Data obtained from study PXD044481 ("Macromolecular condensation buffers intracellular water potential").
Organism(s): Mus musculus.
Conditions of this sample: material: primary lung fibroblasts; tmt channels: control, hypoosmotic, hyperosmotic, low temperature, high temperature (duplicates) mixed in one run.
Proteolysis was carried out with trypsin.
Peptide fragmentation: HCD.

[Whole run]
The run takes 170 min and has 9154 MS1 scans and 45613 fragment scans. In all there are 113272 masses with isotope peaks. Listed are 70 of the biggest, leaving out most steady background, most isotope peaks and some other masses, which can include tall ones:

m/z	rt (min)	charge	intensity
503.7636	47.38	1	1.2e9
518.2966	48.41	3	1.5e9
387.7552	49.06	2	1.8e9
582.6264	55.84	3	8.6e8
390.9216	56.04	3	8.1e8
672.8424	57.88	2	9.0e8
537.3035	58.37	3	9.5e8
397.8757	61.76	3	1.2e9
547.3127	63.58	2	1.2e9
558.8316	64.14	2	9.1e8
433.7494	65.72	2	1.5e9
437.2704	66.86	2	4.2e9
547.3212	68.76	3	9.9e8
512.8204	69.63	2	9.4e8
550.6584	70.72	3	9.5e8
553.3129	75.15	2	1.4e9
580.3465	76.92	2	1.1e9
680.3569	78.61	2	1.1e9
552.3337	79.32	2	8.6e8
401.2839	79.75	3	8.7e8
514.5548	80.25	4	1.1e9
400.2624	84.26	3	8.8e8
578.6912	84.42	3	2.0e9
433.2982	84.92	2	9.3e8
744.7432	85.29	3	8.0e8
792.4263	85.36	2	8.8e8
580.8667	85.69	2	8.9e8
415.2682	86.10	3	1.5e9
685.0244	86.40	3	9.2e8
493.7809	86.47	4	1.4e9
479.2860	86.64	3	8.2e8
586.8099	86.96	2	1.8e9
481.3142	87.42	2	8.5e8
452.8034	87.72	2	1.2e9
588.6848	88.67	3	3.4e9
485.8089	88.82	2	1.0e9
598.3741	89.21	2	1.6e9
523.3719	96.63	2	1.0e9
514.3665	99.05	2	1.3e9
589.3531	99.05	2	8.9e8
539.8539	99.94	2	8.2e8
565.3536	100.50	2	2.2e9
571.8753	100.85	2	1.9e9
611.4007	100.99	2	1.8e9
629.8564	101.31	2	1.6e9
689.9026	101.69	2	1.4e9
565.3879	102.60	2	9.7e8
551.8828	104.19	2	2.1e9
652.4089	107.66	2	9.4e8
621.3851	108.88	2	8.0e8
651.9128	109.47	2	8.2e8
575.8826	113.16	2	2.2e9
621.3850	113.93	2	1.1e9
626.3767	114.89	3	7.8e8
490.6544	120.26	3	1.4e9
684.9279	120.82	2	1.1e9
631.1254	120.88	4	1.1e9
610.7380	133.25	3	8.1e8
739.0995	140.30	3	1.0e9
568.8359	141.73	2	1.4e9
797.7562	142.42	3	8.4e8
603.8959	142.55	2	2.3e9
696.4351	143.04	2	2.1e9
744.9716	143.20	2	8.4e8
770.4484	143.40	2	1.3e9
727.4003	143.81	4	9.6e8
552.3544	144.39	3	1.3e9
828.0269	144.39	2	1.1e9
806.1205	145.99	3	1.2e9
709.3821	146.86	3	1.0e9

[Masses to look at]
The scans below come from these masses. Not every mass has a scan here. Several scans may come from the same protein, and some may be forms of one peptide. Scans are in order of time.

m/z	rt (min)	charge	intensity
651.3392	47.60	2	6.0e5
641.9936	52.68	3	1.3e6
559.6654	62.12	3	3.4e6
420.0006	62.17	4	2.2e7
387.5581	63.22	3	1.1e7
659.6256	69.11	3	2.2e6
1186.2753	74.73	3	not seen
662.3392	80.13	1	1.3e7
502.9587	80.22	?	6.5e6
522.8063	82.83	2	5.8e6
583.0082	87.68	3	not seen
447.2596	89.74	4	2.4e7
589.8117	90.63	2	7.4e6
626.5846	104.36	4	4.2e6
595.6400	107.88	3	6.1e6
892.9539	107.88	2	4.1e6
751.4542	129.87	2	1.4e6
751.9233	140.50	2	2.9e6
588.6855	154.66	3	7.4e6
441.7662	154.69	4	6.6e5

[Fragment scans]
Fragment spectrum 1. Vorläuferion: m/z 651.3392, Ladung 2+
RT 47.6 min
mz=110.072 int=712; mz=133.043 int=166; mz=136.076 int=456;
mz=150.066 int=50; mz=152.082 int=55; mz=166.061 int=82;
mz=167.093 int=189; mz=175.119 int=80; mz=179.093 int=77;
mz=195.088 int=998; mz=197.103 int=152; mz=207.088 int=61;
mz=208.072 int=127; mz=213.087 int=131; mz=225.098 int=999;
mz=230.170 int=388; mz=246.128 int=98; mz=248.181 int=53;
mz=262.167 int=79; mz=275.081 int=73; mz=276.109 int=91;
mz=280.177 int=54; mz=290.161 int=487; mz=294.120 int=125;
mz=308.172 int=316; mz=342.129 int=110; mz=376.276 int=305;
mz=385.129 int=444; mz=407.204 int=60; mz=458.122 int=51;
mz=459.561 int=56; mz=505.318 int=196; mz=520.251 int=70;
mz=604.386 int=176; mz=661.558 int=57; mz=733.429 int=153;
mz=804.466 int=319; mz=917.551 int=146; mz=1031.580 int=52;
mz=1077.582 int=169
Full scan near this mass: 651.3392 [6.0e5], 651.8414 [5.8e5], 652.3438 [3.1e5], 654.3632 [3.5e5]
Matches:
1. SHC(cam)IAEVEK(tmt) - almost certain, 99%
From: Albumin (ALB, P02769, Bos taurus), a common contaminant
Annotated peaks:
mz=110.072 int=712 = imm H; mz=133.043 int=166 = imm C(cam); mz=136.076 int=456 = ?;
mz=150.066 int=50 = ?; mz=152.082 int=55 = ?; mz=166.061 int=82 = ?;
mz=167.093 int=189 = ?; mz=175.119 int=80 = ?; mz=179.093 int=77 = ?;
mz=195.088 int=998 = ?; mz=197.103 int=152 = a(2); mz=207.088 int=61 = b(2)-18;
mz=208.072 int=127 = ?; mz=213.087 int=131 = ?; mz=225.098 int=999 = b(2);
mz=230.170 int=388 = tag ion; mz=246.128 int=98 = ?; mz=248.181 int=53 = ?;
mz=262.167 int=79 = ?; mz=275.081 int=73 = ?; mz=276.109 int=91 = ?;
mz=280.177 int=54 = ?; mz=290.161 int=487 = ?; mz=294.120 int=125 = ?;
mz=308.172 int=316 = ?; mz=342.129 int=110 = ?; mz=376.276 int=305 = y(1);
mz=385.129 int=444 = b(3); mz=407.204 int=60 = ?; mz=458.122 int=51 = ?;
mz=459.561 int=56 = ?; mz=505.318 int=196 = y(2); mz=520.251 int=70 = ?;
mz=604.386 int=176 = y(3); mz=661.558 int=57 = ?; mz=733.429 int=153 = y(4);
mz=804.466 int=319 = y(5); mz=917.551 int=146 = y(6); mz=1031.580 int=52 = ?;
mz=1077.582 int=169 = y(7)

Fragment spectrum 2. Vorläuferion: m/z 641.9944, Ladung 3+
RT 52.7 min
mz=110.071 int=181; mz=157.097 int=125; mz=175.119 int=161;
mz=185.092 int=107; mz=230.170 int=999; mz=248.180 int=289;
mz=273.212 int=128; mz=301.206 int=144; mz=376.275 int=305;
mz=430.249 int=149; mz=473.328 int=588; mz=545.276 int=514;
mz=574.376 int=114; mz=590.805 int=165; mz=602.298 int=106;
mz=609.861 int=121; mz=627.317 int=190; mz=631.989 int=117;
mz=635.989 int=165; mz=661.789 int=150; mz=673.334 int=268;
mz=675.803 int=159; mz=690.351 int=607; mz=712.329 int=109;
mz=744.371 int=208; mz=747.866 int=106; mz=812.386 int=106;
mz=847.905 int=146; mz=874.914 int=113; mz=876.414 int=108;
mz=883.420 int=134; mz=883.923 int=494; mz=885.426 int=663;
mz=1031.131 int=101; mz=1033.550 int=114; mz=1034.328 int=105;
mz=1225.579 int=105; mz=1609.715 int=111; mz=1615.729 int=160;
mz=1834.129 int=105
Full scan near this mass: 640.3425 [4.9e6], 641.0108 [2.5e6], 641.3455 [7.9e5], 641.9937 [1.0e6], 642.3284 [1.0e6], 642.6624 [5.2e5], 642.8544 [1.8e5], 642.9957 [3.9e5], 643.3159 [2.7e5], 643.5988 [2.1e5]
Matches:
1. (tmt)-AEDGAAPSPSSETPK(tmt) and a sodium ion in place of a proton (+21.982 Da), position not fixed by the fragments - highly likely, 90%
From: Myristoylated alanine-rich C-kinase substrate (Marcks, P26645)
Annotated peaks:
mz=110.071 int=181 = ?; mz=157.097 int=125 = internal PS-28; mz=175.119 int=161 = ?;
mz=185.092 int=107 = internal PS; mz=230.170 int=999 = tag ion; mz=248.180 int=289 = ?;
mz=273.212 int=128 = a(1); mz=301.206 int=144 = b(1); mz=376.275 int=305 = y(1);
mz=430.249 int=149 = b(2); mz=473.328 int=588 = y(2); mz=545.276 int=514 = b(3);
mz=574.376 int=114 = y(3); mz=590.805 int=165 = y(9)^2; mz=602.298 int=106 = b(4);
mz=609.861 int=121 = ?; mz=627.317 int=190 = ?; mz=631.989 int=117 = ?;
mz=635.989 int=165 = prec-18^3; mz=661.789 int=150 = ?; mz=673.334 int=268 = b(5);
mz=675.803 int=159 = ?; mz=690.351 int=607 = y(12)^2; mz=712.329 int=109 = ?;
mz=744.371 int=208 = b(6); mz=747.866 int=106 = y(13)^2; mz=812.386 int=106 = y(14)^2;
mz=847.905 int=146 = ?; mz=874.914 int=113 = ?; mz=876.414 int=108 = ?;
mz=883.420 int=134 = ?; mz=883.923 int=494 = ?; mz=885.426 int=663 = ?;
mz=1031.131 int=101 = ?; mz=1033.550 int=114 = ?; mz=1034.328 int=105 = ?;
mz=1225.579 int=105 = ?; mz=1609.715 int=111 = ?; mz=1615.729 int=160 = ?;
mz=1834.129 int=105 = ?

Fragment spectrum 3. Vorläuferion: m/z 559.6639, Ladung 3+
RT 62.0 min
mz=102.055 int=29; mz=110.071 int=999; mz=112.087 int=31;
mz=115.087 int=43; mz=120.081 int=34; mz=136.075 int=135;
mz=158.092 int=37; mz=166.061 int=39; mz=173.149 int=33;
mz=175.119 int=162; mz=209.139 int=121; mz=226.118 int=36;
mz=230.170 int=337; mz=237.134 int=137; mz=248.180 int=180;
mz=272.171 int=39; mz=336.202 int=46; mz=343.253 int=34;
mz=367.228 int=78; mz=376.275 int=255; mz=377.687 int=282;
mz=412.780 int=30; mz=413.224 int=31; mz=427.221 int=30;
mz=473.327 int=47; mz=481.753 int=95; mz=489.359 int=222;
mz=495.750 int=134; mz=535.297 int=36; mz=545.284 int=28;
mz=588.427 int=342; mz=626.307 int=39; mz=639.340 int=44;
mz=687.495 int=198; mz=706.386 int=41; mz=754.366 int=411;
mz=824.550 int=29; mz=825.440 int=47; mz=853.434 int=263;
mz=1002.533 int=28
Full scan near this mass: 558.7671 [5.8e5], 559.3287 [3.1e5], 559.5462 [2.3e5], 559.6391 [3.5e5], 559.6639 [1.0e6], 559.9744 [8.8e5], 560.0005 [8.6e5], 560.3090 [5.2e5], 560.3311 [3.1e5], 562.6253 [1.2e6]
Matches:
1. (tmt)-HSGQDVHVVLK(tmt) - almost certain, 99%
From: NSFL1 cofactor p47 (Nsfl1c, Q9CZ44)
Annotated peaks:
mz=102.055 int=29 = ?; mz=110.071 int=999 = imm H; mz=112.087 int=31 = ?;
mz=115.087 int=43 = ?; mz=120.081 int=34 = ?; mz=136.075 int=135 = ?;
mz=158.092 int=37 = ?; mz=166.061 int=39 = ?; mz=173.149 int=33 = ?;
mz=175.119 int=162 = ?; mz=209.139 int=121 = internal VH-28; mz=226.118 int=36 = ?;
mz=230.170 int=337 = tag ion; mz=237.134 int=137 = internal VH; mz=248.180 int=180 = ?;
mz=272.171 int=39 = ?; mz=336.202 int=46 = internal VHV; mz=343.253 int=34 = ?;
mz=367.228 int=78 = b(1); mz=376.275 int=255 = y(1); mz=377.687 int=282 = b(5)^2;
mz=412.780 int=30 = y(5)^2; mz=413.224 int=31 = ?; mz=427.221 int=30 = b(6)^2;
mz=473.327 int=47 = ?; mz=481.753 int=95 = ?; mz=489.359 int=222 = y(2);
mz=495.750 int=134 = b(7)^2; mz=535.297 int=36 = ?; mz=545.284 int=28 = b(8)^2;
mz=588.427 int=342 = y(3); mz=626.307 int=39 = ?; mz=639.340 int=44 = b(4);
mz=687.495 int=198 = y(4); mz=706.386 int=41 = ?; mz=754.366 int=411 = b(5);
mz=824.550 int=29 = y(5); mz=825.440 int=47 = a(6); mz=853.434 int=263 = b(6);
mz=1002.533 int=28 = ?

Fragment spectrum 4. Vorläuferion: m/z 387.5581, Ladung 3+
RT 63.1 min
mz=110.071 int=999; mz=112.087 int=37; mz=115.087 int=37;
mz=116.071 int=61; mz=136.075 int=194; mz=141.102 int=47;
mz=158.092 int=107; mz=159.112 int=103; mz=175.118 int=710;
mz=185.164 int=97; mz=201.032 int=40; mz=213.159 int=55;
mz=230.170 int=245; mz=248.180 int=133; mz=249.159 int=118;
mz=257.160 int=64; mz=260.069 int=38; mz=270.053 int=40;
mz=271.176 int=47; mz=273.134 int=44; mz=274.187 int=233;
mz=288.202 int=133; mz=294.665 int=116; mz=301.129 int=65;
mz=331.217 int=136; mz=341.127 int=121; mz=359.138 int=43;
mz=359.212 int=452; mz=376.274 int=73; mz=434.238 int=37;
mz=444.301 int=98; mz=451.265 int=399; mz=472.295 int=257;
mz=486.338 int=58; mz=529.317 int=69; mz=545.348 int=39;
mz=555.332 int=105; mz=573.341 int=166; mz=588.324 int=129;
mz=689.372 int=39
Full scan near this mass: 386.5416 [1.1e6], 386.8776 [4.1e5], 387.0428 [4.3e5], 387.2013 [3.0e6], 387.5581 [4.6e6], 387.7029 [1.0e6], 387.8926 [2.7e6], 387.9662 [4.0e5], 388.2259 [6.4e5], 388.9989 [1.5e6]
Matches:
1. (tmt)-EITHYIR - almost certain, 99%
From: Mitogen-activated protein kinase kinase kinase 4 (Map3k4, O08648)
Annotated peaks:
mz=110.071 int=999 = imm H; mz=112.087 int=37 = imm R-17; mz=115.087 int=37 = ?;
mz=116.071 int=61 = ?; mz=136.075 int=194 = imm Y; mz=141.102 int=47 = ?;
mz=158.092 int=107 = y(1)-17; mz=159.112 int=103 = ?; mz=175.118 int=710 = y(1);
mz=185.164 int=97 = ?; mz=201.032 int=40 = ?; mz=213.159 int=55 = ?;
mz=230.170 int=245 = tag ion; mz=248.180 int=133 = ?; mz=249.159 int=118 = ?;
mz=257.160 int=64 = ?; mz=260.069 int=38 = ?; mz=270.053 int=40 = ?;
mz=271.176 int=47 = y(2)-17; mz=273.134 int=44 = internal HY-28; mz=274.187 int=233 = ?;
mz=288.202 int=133 = y(2); mz=294.665 int=116 = y(4)^2; mz=301.129 int=65 = internal HY;
mz=331.217 int=136 = a(1); mz=341.127 int=121 = ?; mz=359.138 int=43 = ?;
mz=359.212 int=452 = b(1); mz=376.274 int=73 = ?; mz=434.238 int=37 = y(3)-17;
mz=444.301 int=98 = a(2); mz=451.265 int=399 = y(3); mz=472.295 int=257 = b(2);
mz=486.338 int=58 = ?; mz=529.317 int=69 = ?; mz=545.348 int=39 = a(3);
mz=555.332 int=105 = b(3)-18; mz=573.341 int=166 = b(3); mz=588.324 int=129 = y(4);
mz=689.372 int=39 = y(5)

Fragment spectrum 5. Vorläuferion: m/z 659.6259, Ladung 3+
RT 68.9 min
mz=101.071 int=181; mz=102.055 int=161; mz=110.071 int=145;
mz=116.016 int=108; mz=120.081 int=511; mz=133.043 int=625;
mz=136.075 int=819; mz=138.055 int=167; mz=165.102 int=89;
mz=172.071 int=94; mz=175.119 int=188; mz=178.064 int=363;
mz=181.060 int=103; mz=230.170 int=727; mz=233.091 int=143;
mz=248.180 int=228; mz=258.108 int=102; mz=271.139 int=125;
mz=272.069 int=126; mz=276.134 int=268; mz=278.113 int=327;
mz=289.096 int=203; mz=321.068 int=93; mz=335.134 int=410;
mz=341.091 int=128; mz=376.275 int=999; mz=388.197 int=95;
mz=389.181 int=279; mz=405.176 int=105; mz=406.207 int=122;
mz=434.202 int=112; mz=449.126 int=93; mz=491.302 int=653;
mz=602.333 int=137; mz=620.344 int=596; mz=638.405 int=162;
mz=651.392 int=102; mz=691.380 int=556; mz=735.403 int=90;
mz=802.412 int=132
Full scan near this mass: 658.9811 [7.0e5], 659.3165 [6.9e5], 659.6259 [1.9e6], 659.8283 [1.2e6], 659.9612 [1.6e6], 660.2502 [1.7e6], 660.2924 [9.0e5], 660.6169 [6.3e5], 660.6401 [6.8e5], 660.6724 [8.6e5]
Matches:
1. YNGVFQEC(cam)C(cam)QAEDK(tmt) - almost certain, 99%
From: Albumin (ALB, P02769, Bos taurus), a common contaminant
Annotated peaks:
mz=101.071 int=181 = imm Q; mz=102.055 int=161 = imm E; mz=110.071 int=145 = ?;
mz=116.016 int=108 = ?; mz=120.081 int=511 = imm F; mz=133.043 int=625 = imm C(cam);
mz=136.075 int=819 = imm Y; mz=138.055 int=167 = ?; mz=165.102 int=89 = ?;
mz=172.071 int=94 = internal NG; mz=175.119 int=188 = ?; mz=178.064 int=363 = ?;
mz=181.060 int=103 = ?; mz=230.170 int=727 = tag ion; mz=233.091 int=143 = ?;
mz=248.180 int=228 = ?; mz=258.108 int=102 = internal QE; mz=271.139 int=125 = internal NGV;
mz=272.069 int=126 = ?; mz=276.134 int=268 = internal FQ; mz=278.113 int=327 = b(2);
mz=289.096 int=203 = internal C(cam)Q; mz=321.068 int=93 = internal C(cam)C(cam); mz=335.134 int=410 = b(3);
mz=341.091 int=128 = ?; mz=376.275 int=999 = y(1); mz=388.197 int=95 = ?;
mz=389.181 int=279 = ?; mz=405.176 int=105 = internal FQE; mz=406.207 int=122 = a(4);
mz=434.202 int=112 = b(4); mz=449.126 int=93 = internal C(cam)C(cam)Q; mz=491.302 int=653 = y(2);
mz=602.333 int=137 = y(3)-18; mz=620.344 int=596 = y(3); mz=638.405 int=162 = ?;
mz=651.392 int=102 = ?; mz=691.380 int=556 = y(4); mz=735.403 int=90 = ?;
mz=802.412 int=132 = y(5)-17

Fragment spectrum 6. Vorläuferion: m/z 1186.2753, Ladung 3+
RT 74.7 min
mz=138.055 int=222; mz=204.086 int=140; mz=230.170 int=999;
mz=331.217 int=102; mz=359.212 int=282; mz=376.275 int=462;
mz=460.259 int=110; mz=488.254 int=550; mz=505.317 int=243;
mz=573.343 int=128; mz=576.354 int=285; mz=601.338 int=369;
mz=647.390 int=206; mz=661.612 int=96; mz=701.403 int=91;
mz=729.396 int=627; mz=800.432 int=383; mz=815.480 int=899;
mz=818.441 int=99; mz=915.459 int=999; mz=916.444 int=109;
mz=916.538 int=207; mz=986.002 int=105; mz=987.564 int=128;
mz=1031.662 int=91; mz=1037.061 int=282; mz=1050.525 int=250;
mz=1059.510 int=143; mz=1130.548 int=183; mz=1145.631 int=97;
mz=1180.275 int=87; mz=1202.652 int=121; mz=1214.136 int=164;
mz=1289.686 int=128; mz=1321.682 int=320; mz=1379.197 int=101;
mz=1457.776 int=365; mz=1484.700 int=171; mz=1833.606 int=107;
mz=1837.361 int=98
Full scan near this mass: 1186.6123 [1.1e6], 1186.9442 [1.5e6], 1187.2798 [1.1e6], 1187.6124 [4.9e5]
Matches:
1. (tmt)-EELQAN(deam)GSAPAADK(tmt)EEPASGSAATPAAAEK(tmt) - almost certain, 99%
From: Myristoylated alanine-rich C-kinase substrate (Marcks, P26645)
Annotated peaks:
mz=138.055 int=222 = ?; mz=204.086 int=140 = ?; mz=230.170 int=999 = tag ion;
mz=331.217 int=102 = a(1); mz=359.212 int=282 = b(1); mz=376.275 int=462 = y(1);
mz=460.259 int=110 = a(2); mz=488.254 int=550 = b(2); mz=505.317 int=243 = y(2);
mz=573.343 int=128 = a(3); mz=576.354 int=285 = y(3); mz=601.338 int=369 = b(3);
mz=647.390 int=206 = y(4); mz=661.612 int=96 = ?; mz=701.403 int=91 = y(5)-17;
mz=729.396 int=627 = b(4); mz=800.432 int=383 = b(5); mz=815.480 int=899 = y(6);
mz=818.441 int=99 = ?; mz=915.459 int=999 = b(6); mz=916.444 int=109 = ?;
mz=916.538 int=207 = ?; mz=986.002 int=105 = b(15)^2; mz=987.564 int=128 = y(8);
mz=1031.662 int=91 = ?; mz=1037.061 int=282 = y(17)^2; mz=1050.525 int=250 = b(16)^2;
mz=1059.510 int=143 = b(8); mz=1130.548 int=183 = b(9); mz=1145.631 int=97 = y(10);
mz=1180.275 int=87 = prec-18^3; mz=1202.652 int=121 = y(11); mz=1214.136 int=164 = y(21)^2;
mz=1289.686 int=128 = y(12); mz=1321.682 int=320 = y(24)^2; mz=1379.197 int=101 = y(25)^2;
mz=1457.776 int=365 = y(14); mz=1484.700 int=171 = b(13); mz=1833.606 int=107 = ?;
mz=1837.361 int=98 = ?

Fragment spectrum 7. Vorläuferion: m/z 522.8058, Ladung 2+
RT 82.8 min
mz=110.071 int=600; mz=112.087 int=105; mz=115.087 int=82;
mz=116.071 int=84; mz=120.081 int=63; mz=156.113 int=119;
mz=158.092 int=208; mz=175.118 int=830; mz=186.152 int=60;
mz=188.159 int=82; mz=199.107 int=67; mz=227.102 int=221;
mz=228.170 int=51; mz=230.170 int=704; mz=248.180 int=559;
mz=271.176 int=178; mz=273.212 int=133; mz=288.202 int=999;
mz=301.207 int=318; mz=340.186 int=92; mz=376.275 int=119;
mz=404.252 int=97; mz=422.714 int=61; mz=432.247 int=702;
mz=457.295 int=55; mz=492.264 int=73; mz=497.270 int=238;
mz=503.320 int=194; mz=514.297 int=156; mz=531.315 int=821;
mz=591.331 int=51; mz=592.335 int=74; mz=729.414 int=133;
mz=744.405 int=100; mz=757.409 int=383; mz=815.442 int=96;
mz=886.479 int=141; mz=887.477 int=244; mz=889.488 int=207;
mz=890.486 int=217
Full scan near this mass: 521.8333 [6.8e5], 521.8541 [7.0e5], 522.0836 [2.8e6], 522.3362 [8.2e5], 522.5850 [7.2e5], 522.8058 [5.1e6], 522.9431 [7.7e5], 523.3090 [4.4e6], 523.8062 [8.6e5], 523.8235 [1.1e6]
Matches:
1. (tmt)-AMVPELR - almost certain, 98%
From: Pre-mRNA-splicing factor ATP-dependent RNA helicase DHX16 (Dhx16, Q921Y1)
Annotated peaks:
mz=110.071 int=600 = ?; mz=112.087 int=105 = imm R-17; mz=115.087 int=82 = ?;
mz=116.071 int=84 = ?; mz=120.081 int=63 = ?; mz=156.113 int=119 = ?;
mz=158.092 int=208 = y(1)-17; mz=175.118 int=830 = y(1); mz=186.152 int=60 = ?;
mz=188.159 int=82 = ?; mz=199.107 int=67 = internal PE-28; mz=227.102 int=221 = internal PE;
mz=228.170 int=51 = ?; mz=230.170 int=704 = tag ion; mz=248.180 int=559 = ?;
mz=271.176 int=178 = y(2)-17; mz=273.212 int=133 = a(1); mz=288.202 int=999 = y(2);
mz=301.207 int=318 = b(1); mz=340.186 int=92 = internal PEL; mz=376.275 int=119 = ?;
mz=404.252 int=97 = a(2); mz=422.714 int=61 = ?; mz=432.247 int=702 = b(2);
mz=457.295 int=55 = ?; mz=492.264 int=73 = ?; mz=497.270 int=238 = y(4)-17;
mz=503.320 int=194 = a(3); mz=514.297 int=156 = y(4); mz=531.315 int=821 = b(3);
mz=591.331 int=51 = ?; mz=592.335 int=74 = ?; mz=729.414 int=133 = a(5);
mz=744.405 int=100 = y(6); mz=757.409 int=383 = b(5); mz=815.442 int=96 = ?;
mz=886.479 int=141 = ?; mz=887.477 int=244 = ?; mz=889.488 int=207 = ?;
mz=890.486 int=217 = ?

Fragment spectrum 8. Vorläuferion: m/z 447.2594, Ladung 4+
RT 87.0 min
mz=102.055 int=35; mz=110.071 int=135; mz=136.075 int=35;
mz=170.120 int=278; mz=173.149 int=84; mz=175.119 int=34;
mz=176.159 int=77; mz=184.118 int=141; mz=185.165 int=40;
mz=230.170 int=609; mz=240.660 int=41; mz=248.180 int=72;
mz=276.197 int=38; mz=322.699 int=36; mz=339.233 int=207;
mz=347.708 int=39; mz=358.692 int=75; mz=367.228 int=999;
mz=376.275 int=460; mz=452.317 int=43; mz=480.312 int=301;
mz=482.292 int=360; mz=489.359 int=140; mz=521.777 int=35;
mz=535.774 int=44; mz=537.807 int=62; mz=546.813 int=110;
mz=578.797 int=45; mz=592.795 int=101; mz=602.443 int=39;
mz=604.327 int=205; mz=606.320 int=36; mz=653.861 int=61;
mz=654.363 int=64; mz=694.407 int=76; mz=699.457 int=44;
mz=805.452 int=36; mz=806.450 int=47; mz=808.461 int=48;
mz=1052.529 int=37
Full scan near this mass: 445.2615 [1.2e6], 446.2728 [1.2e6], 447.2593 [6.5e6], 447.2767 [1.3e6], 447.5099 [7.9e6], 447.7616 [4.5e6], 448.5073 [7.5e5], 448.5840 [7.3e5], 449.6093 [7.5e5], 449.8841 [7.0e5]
Matches:
1. (tmt)-HLVDEPQNLIK(tmt) with a sodium ion in place of a proton (+21.982 Da); the site is not settled - highly likely, 90%
From: Albumin (ALB, P02769, Bos taurus), a common contaminant
Annotated peaks:
mz=102.055 int=35 = ?; mz=110.071 int=135 = imm H; mz=136.075 int=35 = ?;
mz=170.120 int=278 = ?; mz=173.149 int=84 = ?; mz=175.119 int=34 = ?;
mz=176.159 int=77 = ?; mz=184.118 int=141 = b(1)^2; mz=185.165 int=40 = ?;
mz=230.170 int=609 = tag ion; mz=240.660 int=41 = b(2)^2; mz=248.180 int=72 = ?;
mz=276.197 int=38 = ?; mz=322.699 int=36 = ?; mz=339.233 int=207 = a(1);
mz=347.708 int=39 = b(4)^2; mz=358.692 int=75 = ?; mz=367.228 int=999 = b(1);
mz=376.275 int=460 = y(1); mz=452.317 int=43 = a(2); mz=480.312 int=301 = b(2);
mz=482.292 int=360 = ?; mz=489.359 int=140 = y(2); mz=521.777 int=35 = ?;
mz=535.774 int=44 = b(7)^2; mz=537.807 int=62 = y(7)-18^2; mz=546.813 int=110 = y(7)^2;
mz=578.797 int=45 = ?; mz=592.795 int=101 = b(8)^2; mz=602.443 int=39 = y(3);
mz=604.327 int=205 = y(8)^2; mz=606.320 int=36 = ?; mz=653.861 int=61 = y(9)^2;
mz=654.363 int=64 = y(9)^2+i; mz=694.407 int=76 = b(4); mz=699.457 int=44 = y(4)-17;
mz=805.452 int=36 = ?; mz=806.450 int=47 = ?; mz=808.461 int=48 = ?;
mz=1052.529 int=37 = b(7)-18

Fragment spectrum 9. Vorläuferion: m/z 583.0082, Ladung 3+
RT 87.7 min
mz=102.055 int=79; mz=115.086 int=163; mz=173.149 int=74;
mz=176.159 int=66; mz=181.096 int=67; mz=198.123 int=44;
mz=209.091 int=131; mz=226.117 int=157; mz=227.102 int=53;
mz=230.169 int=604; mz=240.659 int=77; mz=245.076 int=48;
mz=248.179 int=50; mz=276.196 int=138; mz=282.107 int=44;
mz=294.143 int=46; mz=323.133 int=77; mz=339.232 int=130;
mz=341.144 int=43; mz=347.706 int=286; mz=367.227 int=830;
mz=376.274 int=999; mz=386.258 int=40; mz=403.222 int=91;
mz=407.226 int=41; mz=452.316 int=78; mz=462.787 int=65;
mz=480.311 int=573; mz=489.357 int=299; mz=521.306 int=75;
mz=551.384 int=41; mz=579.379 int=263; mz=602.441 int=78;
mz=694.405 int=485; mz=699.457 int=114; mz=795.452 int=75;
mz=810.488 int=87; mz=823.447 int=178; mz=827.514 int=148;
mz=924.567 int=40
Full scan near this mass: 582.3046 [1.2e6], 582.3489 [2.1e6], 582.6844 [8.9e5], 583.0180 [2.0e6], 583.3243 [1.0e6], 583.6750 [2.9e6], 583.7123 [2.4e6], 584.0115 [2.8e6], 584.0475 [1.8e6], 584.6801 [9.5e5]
Relative to scan 8, the neutral mass is about 39.01 Da lighter. Recurring here: scan 8's b(1), b(2), b(2)^2, b(4), b(4)^2, y(1), y(2) and y(3).
Matches:
1. (tmt)-HLVDEPQN(-nh3)LIK(tmt) - about even, 60%
2. (tmt)-HLVDEPQ(-nh3)NLIK(tmt) - less likely, 10%
3. anything else - less likely, 30%
From: Albumin (ALB, P02769, Bos taurus), a common contaminant, if the peptide is right
Annotated peaks, assuming the first:
mz=102.055 int=79 = imm E; mz=115.086 int=163 = ?; mz=173.149 int=74 = ?;
mz=176.159 int=66 = ?; mz=181.096 int=67 = ?; mz=198.123 int=44 = internal PQ-28;
mz=209.091 int=131 = internal EP-18; mz=226.117 int=157 = internal PQ; mz=227.102 int=53 = internal EP;
mz=230.169 int=604 = tag ion; mz=240.659 int=77 = b(2)^2; mz=245.076 int=48 = internal DE;
mz=248.179 int=50 = ?; mz=276.196 int=138 = ?; mz=282.107 int=44 = ?;
mz=294.143 int=46 = ?; mz=323.133 int=77 = internal PQN(-nh3); mz=339.232 int=130 = a(1);
mz=341.144 int=43 = ?; mz=347.706 int=286 = b(4)^2; mz=367.227 int=830 = b(1);
mz=376.274 int=999 = y(1); mz=386.258 int=40 = ?; mz=403.222 int=91 = b(5)-18^2;
mz=407.226 int=41 = ?; mz=452.316 int=78 = a(2); mz=462.787 int=65 = y(6)^2;
mz=480.311 int=573 = b(2); mz=489.357 int=299 = y(2); mz=521.306 int=75 = ?;
mz=551.384 int=41 = a(3); mz=579.379 int=263 = b(3); mz=602.441 int=78 = y(3);
mz=694.405 int=485 = b(4); mz=699.457 int=114 = y(4); mz=795.452 int=75 = a(5);
mz=810.488 int=87 = y(5)-17; mz=823.447 int=178 = b(5); mz=827.514 int=148 = y(5);
mz=924.567 int=40 = y(6)

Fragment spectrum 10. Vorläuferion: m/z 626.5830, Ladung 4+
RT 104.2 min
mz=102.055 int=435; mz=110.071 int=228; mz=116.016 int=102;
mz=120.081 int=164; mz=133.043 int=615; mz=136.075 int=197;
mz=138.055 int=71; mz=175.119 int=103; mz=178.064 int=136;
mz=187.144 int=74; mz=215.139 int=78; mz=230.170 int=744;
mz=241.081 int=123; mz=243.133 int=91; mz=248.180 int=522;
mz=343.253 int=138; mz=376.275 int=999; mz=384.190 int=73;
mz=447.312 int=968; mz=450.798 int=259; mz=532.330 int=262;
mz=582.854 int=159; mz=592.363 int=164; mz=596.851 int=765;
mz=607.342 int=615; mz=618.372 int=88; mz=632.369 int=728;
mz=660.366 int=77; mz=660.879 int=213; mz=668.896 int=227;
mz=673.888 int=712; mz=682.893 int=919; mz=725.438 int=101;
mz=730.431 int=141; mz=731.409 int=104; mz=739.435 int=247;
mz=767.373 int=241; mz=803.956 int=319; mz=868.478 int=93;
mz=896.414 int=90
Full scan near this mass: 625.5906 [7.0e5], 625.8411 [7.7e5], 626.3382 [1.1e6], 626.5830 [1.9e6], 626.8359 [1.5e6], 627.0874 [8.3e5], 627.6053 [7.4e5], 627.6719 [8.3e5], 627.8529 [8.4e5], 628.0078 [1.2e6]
Matches:
1. (tmt)-LAK(tmt)EYEATLEEC(cam)C(cam)AK(tmt) picked at isotope +1 - almost certain, 99%
From: Albumin (ALB, P02769, Bos taurus), a common contaminant
Annotated peaks:
mz=102.055 int=435 = imm E; mz=110.071 int=228 = ?; mz=116.016 int=102 = ?;
mz=120.081 int=164 = ?; mz=133.043 int=615 = imm C(cam); mz=136.075 int=197 = imm Y;
mz=138.055 int=71 = ?; mz=175.119 int=103 = ?; mz=178.064 int=136 = ?;
mz=187.144 int=74 = internal TL-28; mz=215.139 int=78 = internal TL; mz=230.170 int=744 = tag ion;
mz=241.081 int=123 = ?; mz=243.133 int=91 = internal LE; mz=248.180 int=522 = ?;
mz=343.253 int=138 = b(1); mz=376.275 int=999 = y(1); mz=384.190 int=73 = y(4)^2;
mz=447.312 int=968 = y(2); mz=450.798 int=259 = b(4)^2; mz=532.330 int=262 = b(5)^2;
mz=582.854 int=159 = ?; mz=592.363 int=164 = ?; mz=596.851 int=765 = b(6)^2;
mz=607.342 int=615 = y(3); mz=618.372 int=88 = ?; mz=632.369 int=728 = b(7)^2;
mz=660.366 int=77 = ?; mz=660.879 int=213 = ?; mz=668.896 int=227 = ?;
mz=673.888 int=712 = b(8)-18^2; mz=682.893 int=919 = b(8)^2; mz=725.438 int=101 = ?;
mz=730.431 int=141 = b(9)-18^2; mz=731.409 int=104 = ?; mz=739.435 int=247 = b(9)^2;
mz=767.373 int=241 = y(4); mz=803.956 int=319 = b(10)^2; mz=868.478 int=93 = b(11)^2;
mz=896.414 int=90 = y(5)

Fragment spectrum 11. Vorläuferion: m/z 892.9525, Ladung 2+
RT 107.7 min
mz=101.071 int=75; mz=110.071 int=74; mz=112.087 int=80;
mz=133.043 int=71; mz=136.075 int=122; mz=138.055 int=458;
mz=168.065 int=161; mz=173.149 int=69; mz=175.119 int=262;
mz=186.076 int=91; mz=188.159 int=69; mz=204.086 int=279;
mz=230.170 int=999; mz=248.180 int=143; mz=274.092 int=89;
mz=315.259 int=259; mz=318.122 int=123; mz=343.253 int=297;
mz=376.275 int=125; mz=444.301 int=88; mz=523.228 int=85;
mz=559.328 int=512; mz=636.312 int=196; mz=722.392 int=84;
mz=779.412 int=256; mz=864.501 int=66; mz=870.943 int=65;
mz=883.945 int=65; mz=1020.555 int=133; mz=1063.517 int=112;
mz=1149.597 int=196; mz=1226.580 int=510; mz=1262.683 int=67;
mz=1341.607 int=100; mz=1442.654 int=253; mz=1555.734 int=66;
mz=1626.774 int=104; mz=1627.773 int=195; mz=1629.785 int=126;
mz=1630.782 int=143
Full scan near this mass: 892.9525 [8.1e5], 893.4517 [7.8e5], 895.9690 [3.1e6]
Matches:
1. (tmt)-LTDYGLQEISTC(cam)R - almost certain, 99%
From: STAM-binding protein (Stambp, Q9CQ26)
Annotated peaks:
mz=101.071 int=75 = imm Q; mz=110.071 int=74 = ?; mz=112.087 int=80 = imm R-17;
mz=133.043 int=71 = imm C(cam); mz=136.075 int=122 = imm Y; mz=138.055 int=458 = ?;
mz=168.065 int=161 = ?; mz=173.149 int=69 = ?; mz=175.119 int=262 = y(1);
mz=186.076 int=91 = ?; mz=188.159 int=69 = ?; mz=204.086 int=279 = ?;
mz=230.170 int=999 = tag ion; mz=248.180 int=143 = ?; mz=274.092 int=89 = ?;
mz=315.259 int=259 = a(1); mz=318.122 int=123 = y(2)-17; mz=343.253 int=297 = b(1);
mz=376.275 int=125 = ?; mz=444.301 int=88 = b(2); mz=523.228 int=85 = y(4);
mz=559.328 int=512 = b(3); mz=636.312 int=196 = y(5); mz=722.392 int=84 = b(4);
mz=779.412 int=256 = b(5); mz=864.501 int=66 = ?; mz=870.943 int=65 = ?;
mz=883.945 int=65 = prec-18^2; mz=1020.555 int=133 = b(7); mz=1063.517 int=112 = y(9);
mz=1149.597 int=196 = b(8); mz=1226.580 int=510 = y(10); mz=1262.683 int=67 = b(9);
mz=1341.607 int=100 = y(11); mz=1442.654 int=253 = y(12); mz=1555.734 int=66 = ?;
mz=1626.774 int=104 = ?; mz=1627.773 int=195 = ?; mz=1629.785 int=126 = ?;
mz=1630.782 int=143 = ?

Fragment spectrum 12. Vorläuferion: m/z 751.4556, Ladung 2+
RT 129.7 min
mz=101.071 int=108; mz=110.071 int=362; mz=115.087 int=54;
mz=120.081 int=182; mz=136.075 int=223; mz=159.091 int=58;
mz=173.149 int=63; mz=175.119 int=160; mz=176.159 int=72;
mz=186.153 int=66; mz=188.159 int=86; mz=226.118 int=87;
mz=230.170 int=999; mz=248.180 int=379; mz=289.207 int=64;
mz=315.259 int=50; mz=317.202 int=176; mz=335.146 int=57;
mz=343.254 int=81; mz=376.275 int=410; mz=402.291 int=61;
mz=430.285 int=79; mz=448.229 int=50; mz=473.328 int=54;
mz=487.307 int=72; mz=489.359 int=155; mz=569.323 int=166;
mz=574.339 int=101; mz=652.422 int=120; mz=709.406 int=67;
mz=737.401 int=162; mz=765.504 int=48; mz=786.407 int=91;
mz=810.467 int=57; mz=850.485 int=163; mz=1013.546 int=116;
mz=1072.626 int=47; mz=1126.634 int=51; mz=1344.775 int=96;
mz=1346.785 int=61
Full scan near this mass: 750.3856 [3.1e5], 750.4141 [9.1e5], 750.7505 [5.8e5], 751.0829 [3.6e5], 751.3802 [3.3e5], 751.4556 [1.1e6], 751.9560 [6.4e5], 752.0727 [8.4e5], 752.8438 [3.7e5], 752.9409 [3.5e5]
Matches:
1. (tmt)-SLGSYLYLK(tmt) - almost certain, 99%
From: Protein TANC1 (Tanc1, Q0VGY8)
Annotated peaks:
mz=101.071 int=108 = ?; mz=110.071 int=362 = ?; mz=115.087 int=54 = ?;
mz=120.081 int=182 = ?; mz=136.075 int=223 = imm Y; mz=159.091 int=58 = ?;
mz=173.149 int=63 = ?; mz=175.119 int=160 = ?; mz=176.159 int=72 = ?;
mz=186.153 int=66 = ?; mz=188.159 int=86 = ?; mz=226.118 int=87 = ?;
mz=230.170 int=999 = tag ion; mz=248.180 int=379 = ?; mz=289.207 int=64 = a(1);
mz=315.259 int=50 = ?; mz=317.202 int=176 = b(1); mz=335.146 int=57 = ?;
mz=343.254 int=81 = ?; mz=376.275 int=410 = y(1); mz=402.291 int=61 = a(2);
mz=430.285 int=79 = b(2); mz=448.229 int=50 = ?; mz=473.328 int=54 = ?;
mz=487.307 int=72 = b(3); mz=489.359 int=155 = y(2); mz=569.323 int=166 = ?;
mz=574.339 int=101 = b(4); mz=652.422 int=120 = y(3); mz=709.406 int=67 = a(5);
mz=737.401 int=162 = b(5); mz=765.504 int=48 = y(4); mz=786.407 int=91 = ?;
mz=810.467 int=57 = ?; mz=850.485 int=163 = b(6); mz=1013.546 int=116 = b(7);
mz=1072.626 int=47 = y(7); mz=1126.634 int=51 = b(8); mz=1344.775 int=96 = ?;
mz=1346.785 int=61 = ?

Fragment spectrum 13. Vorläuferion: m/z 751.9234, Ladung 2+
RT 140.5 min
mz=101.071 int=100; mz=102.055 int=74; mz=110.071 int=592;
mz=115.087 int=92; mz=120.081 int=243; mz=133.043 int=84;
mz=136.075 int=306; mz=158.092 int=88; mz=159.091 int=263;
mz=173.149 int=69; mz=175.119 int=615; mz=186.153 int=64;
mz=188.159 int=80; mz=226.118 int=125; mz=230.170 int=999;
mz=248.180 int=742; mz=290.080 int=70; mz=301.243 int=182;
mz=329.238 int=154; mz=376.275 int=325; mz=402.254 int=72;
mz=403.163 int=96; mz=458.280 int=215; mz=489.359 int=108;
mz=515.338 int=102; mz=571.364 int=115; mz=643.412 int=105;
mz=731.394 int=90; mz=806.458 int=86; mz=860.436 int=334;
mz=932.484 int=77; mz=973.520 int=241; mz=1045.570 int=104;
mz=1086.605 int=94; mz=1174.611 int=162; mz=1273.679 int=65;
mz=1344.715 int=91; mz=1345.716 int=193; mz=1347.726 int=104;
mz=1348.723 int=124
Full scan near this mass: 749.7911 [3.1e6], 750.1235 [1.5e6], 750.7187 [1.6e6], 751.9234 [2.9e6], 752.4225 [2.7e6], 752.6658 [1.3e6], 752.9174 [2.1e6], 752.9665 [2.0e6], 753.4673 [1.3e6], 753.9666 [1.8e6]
Matches:
1. (tmt)-VEIC(cam)ELLLER - almost certain, 99%
From: Protein TANC1 (Tanc1, Q0VGY8)
Annotated peaks:
mz=101.071 int=100 = ?; mz=102.055 int=74 = imm E; mz=110.071 int=592 = ?;
mz=115.087 int=92 = ?; mz=120.081 int=243 = ?; mz=133.043 int=84 = imm C(cam);
mz=136.075 int=306 = ?; mz=158.092 int=88 = y(1)-17; mz=159.091 int=263 = ?;
mz=173.149 int=69 = ?; mz=175.119 int=615 = y(1); mz=186.153 int=64 = ?;
mz=188.159 int=80 = ?; mz=226.118 int=125 = ?; mz=230.170 int=999 = tag ion;
mz=248.180 int=742 = ?; mz=290.080 int=70 = ?; mz=301.243 int=182 = a(1);
mz=329.238 int=154 = b(1); mz=376.275 int=325 = ?; mz=402.254 int=72 = ?;
mz=403.163 int=96 = internal EIC(cam); mz=458.280 int=215 = b(2); mz=489.359 int=108 = ?;
mz=515.338 int=102 = ?; mz=571.364 int=115 = b(3); mz=643.412 int=105 = y(5);
mz=731.394 int=90 = b(4); mz=806.458 int=86 = ?; mz=860.436 int=334 = b(5);
mz=932.484 int=77 = y(7); mz=973.520 int=241 = b(6); mz=1045.570 int=104 = y(8);
mz=1086.605 int=94 = b(7); mz=1174.611 int=162 = y(9); mz=1273.679 int=65 = ?;
mz=1344.715 int=91 = ?; mz=1345.716 int=193 = ?; mz=1347.726 int=104 = ?;
mz=1348.723 int=124 = ?

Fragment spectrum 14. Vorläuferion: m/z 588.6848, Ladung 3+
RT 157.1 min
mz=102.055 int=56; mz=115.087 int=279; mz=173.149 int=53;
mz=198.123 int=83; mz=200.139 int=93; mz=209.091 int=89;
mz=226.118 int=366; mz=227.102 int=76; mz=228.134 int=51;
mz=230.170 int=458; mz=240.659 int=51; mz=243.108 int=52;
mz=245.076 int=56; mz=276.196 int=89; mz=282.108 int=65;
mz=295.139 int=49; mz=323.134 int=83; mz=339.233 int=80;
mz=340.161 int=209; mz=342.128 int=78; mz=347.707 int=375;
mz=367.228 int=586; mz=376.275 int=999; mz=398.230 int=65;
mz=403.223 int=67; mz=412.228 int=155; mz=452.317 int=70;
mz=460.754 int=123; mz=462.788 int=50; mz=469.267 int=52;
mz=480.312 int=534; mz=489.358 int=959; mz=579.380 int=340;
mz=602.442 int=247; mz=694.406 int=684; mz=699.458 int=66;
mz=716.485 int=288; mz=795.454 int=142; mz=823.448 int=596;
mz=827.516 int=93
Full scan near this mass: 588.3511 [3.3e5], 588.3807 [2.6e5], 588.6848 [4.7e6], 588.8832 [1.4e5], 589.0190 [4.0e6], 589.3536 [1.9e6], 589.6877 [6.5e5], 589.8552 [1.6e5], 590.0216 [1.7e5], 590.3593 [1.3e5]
Relative to scan 8, the neutral mass is about 21.98 Da lighter. Shared peaks include scan 8's b(1), b(2), b(2)^2, b(4), b(4)^2, y(1), y(2) and y(3).
Matches:
1. (tmt)-HLVDEPQNLIK(tmt) - almost certain, 99%
From: Albumin (ALB, P02769, Bos taurus), a common contaminant
Annotated peaks:
mz=102.055 int=56 = imm E; mz=115.087 int=279 = ?; mz=173.149 int=53 = ?;
mz=198.123 int=83 = internal PQ-28; mz=200.139 int=93 = internal NL-28; mz=209.091 int=89 = internal EP-18;
mz=226.118 int=366 = internal PQ; mz=227.102 int=76 = internal EP; mz=228.134 int=51 = internal NL;
mz=230.170 int=458 = tag ion; mz=240.659 int=51 = b(2)^2; mz=243.108 int=52 = internal QN;
mz=245.076 int=56 = internal DE; mz=276.196 int=89 = ?; mz=282.108 int=65 = ?;
mz=295.139 int=49 = ?; mz=323.134 int=83 = ?; mz=339.233 int=80 = a(1);
mz=340.161 int=209 = internal PQN; mz=342.128 int=78 = internal DEP; mz=347.707 int=375 = b(4)^2;
mz=367.228 int=586 = b(1); mz=376.275 int=999 = y(1); mz=398.230 int=65 = ?;
mz=403.223 int=67 = b(5)-18^2; mz=412.228 int=155 = b(5)^2; mz=452.317 int=70 = a(2);
mz=460.754 int=123 = b(6)^2; mz=462.788 int=50 = y(6)-17^2; mz=469.267 int=52 = ?;
mz=480.312 int=534 = b(2); mz=489.358 int=959 = y(2); mz=579.380 int=340 = b(3);
mz=602.442 int=247 = y(3); mz=694.406 int=684 = b(4); mz=699.458 int=66 = y(4)-17;
mz=716.485 int=288 = y(4); mz=795.454 int=142 = a(5); mz=823.448 int=596 = b(5);
mz=827.516 int=93 = y(5)-17

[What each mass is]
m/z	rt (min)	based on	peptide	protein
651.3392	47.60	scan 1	SHC(cam)IAEVEK(tmt)	ALB of Bos taurus, a contaminant
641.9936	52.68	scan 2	(tmt)-AEDGAAPSPSSETPK(tmt) with a sodium ion in place of a proton (+21.982 Da); the site is not settled	Marcks
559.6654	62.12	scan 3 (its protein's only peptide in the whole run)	(tmt)-HSGQDVHVVLK(tmt)	Nsfl1c (rests on one peptide)
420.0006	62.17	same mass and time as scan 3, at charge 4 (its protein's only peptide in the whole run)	(tmt)-HSGQDVHVVLK(tmt)	Nsfl1c (rests on one peptide)
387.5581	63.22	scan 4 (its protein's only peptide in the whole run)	(tmt)-EITHYIR	Map3k4 (rests on one peptide)
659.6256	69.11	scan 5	YNGVFQEC(cam)C(cam)QAEDK(tmt)	ALB of Bos taurus, a contaminant
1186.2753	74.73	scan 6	(tmt)-EELQAN(deam)GSAPAADK(tmt)EEPASGSAATPAAAEK(tmt)	Marcks
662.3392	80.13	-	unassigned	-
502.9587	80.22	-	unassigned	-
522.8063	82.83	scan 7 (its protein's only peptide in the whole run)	(tmt)-AMVPELR	Dhx16 (rests on one peptide)
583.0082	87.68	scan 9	(tmt)-HLVDEPQN(-nh3)LIK(tmt) (uncertain)	ALB of Bos taurus, a contaminant, if the peptide is right
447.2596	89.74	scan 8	(tmt)-HLVDEPQNLIK(tmt) + a sodium ion in place of a proton (+21.982 Da) (site open)	ALB of Bos taurus, a contaminant
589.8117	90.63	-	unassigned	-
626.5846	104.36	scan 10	(tmt)-LAK(tmt)EYEATLEEC(cam)C(cam)AK(tmt) picked at isotope +1	ALB of Bos taurus, a contaminant
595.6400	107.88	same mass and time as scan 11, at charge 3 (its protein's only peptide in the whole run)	(tmt)-LTDYGLQEISTC(cam)R	Stambp (rests on one peptide)
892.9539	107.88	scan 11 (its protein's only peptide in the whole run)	(tmt)-LTDYGLQEISTC(cam)R	Stambp (rests on one peptide)
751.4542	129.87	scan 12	(tmt)-SLGSYLYLK(tmt)	Tanc1
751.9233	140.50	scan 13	(tmt)-VEIC(cam)ELLLER	Tanc1
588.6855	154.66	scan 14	(tmt)-HLVDEPQNLIK(tmt)	ALB of Bos taurus, a contaminant
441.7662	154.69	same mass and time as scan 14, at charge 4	(tmt)-HLVDEPQNLIK(tmt)	ALB of Bos taurus, a contaminant

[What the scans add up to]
- Scans 1, 5, 8, 10 and 14: 4 peptides of Albumin (ALB, P02769, Bos taurus), a common contaminant. These scans cover residues 184-197, 310-318, 372-386 and 402-412 of its 607 residues. Scan 9 may belong here too.
- Scans 2 and 6: 2 peptides of Myristoylated alanine-rich C-kinase substrate (Marcks, P26645). These scans cover residues 56-85 and 131-145 of its 309 residues.
- Scans 12 and 13: 2 peptides of Protein TANC1 (Tanc1, Q0VGY8). These scans cover residues 697-705 and 1089-1098 of its 1856 residues.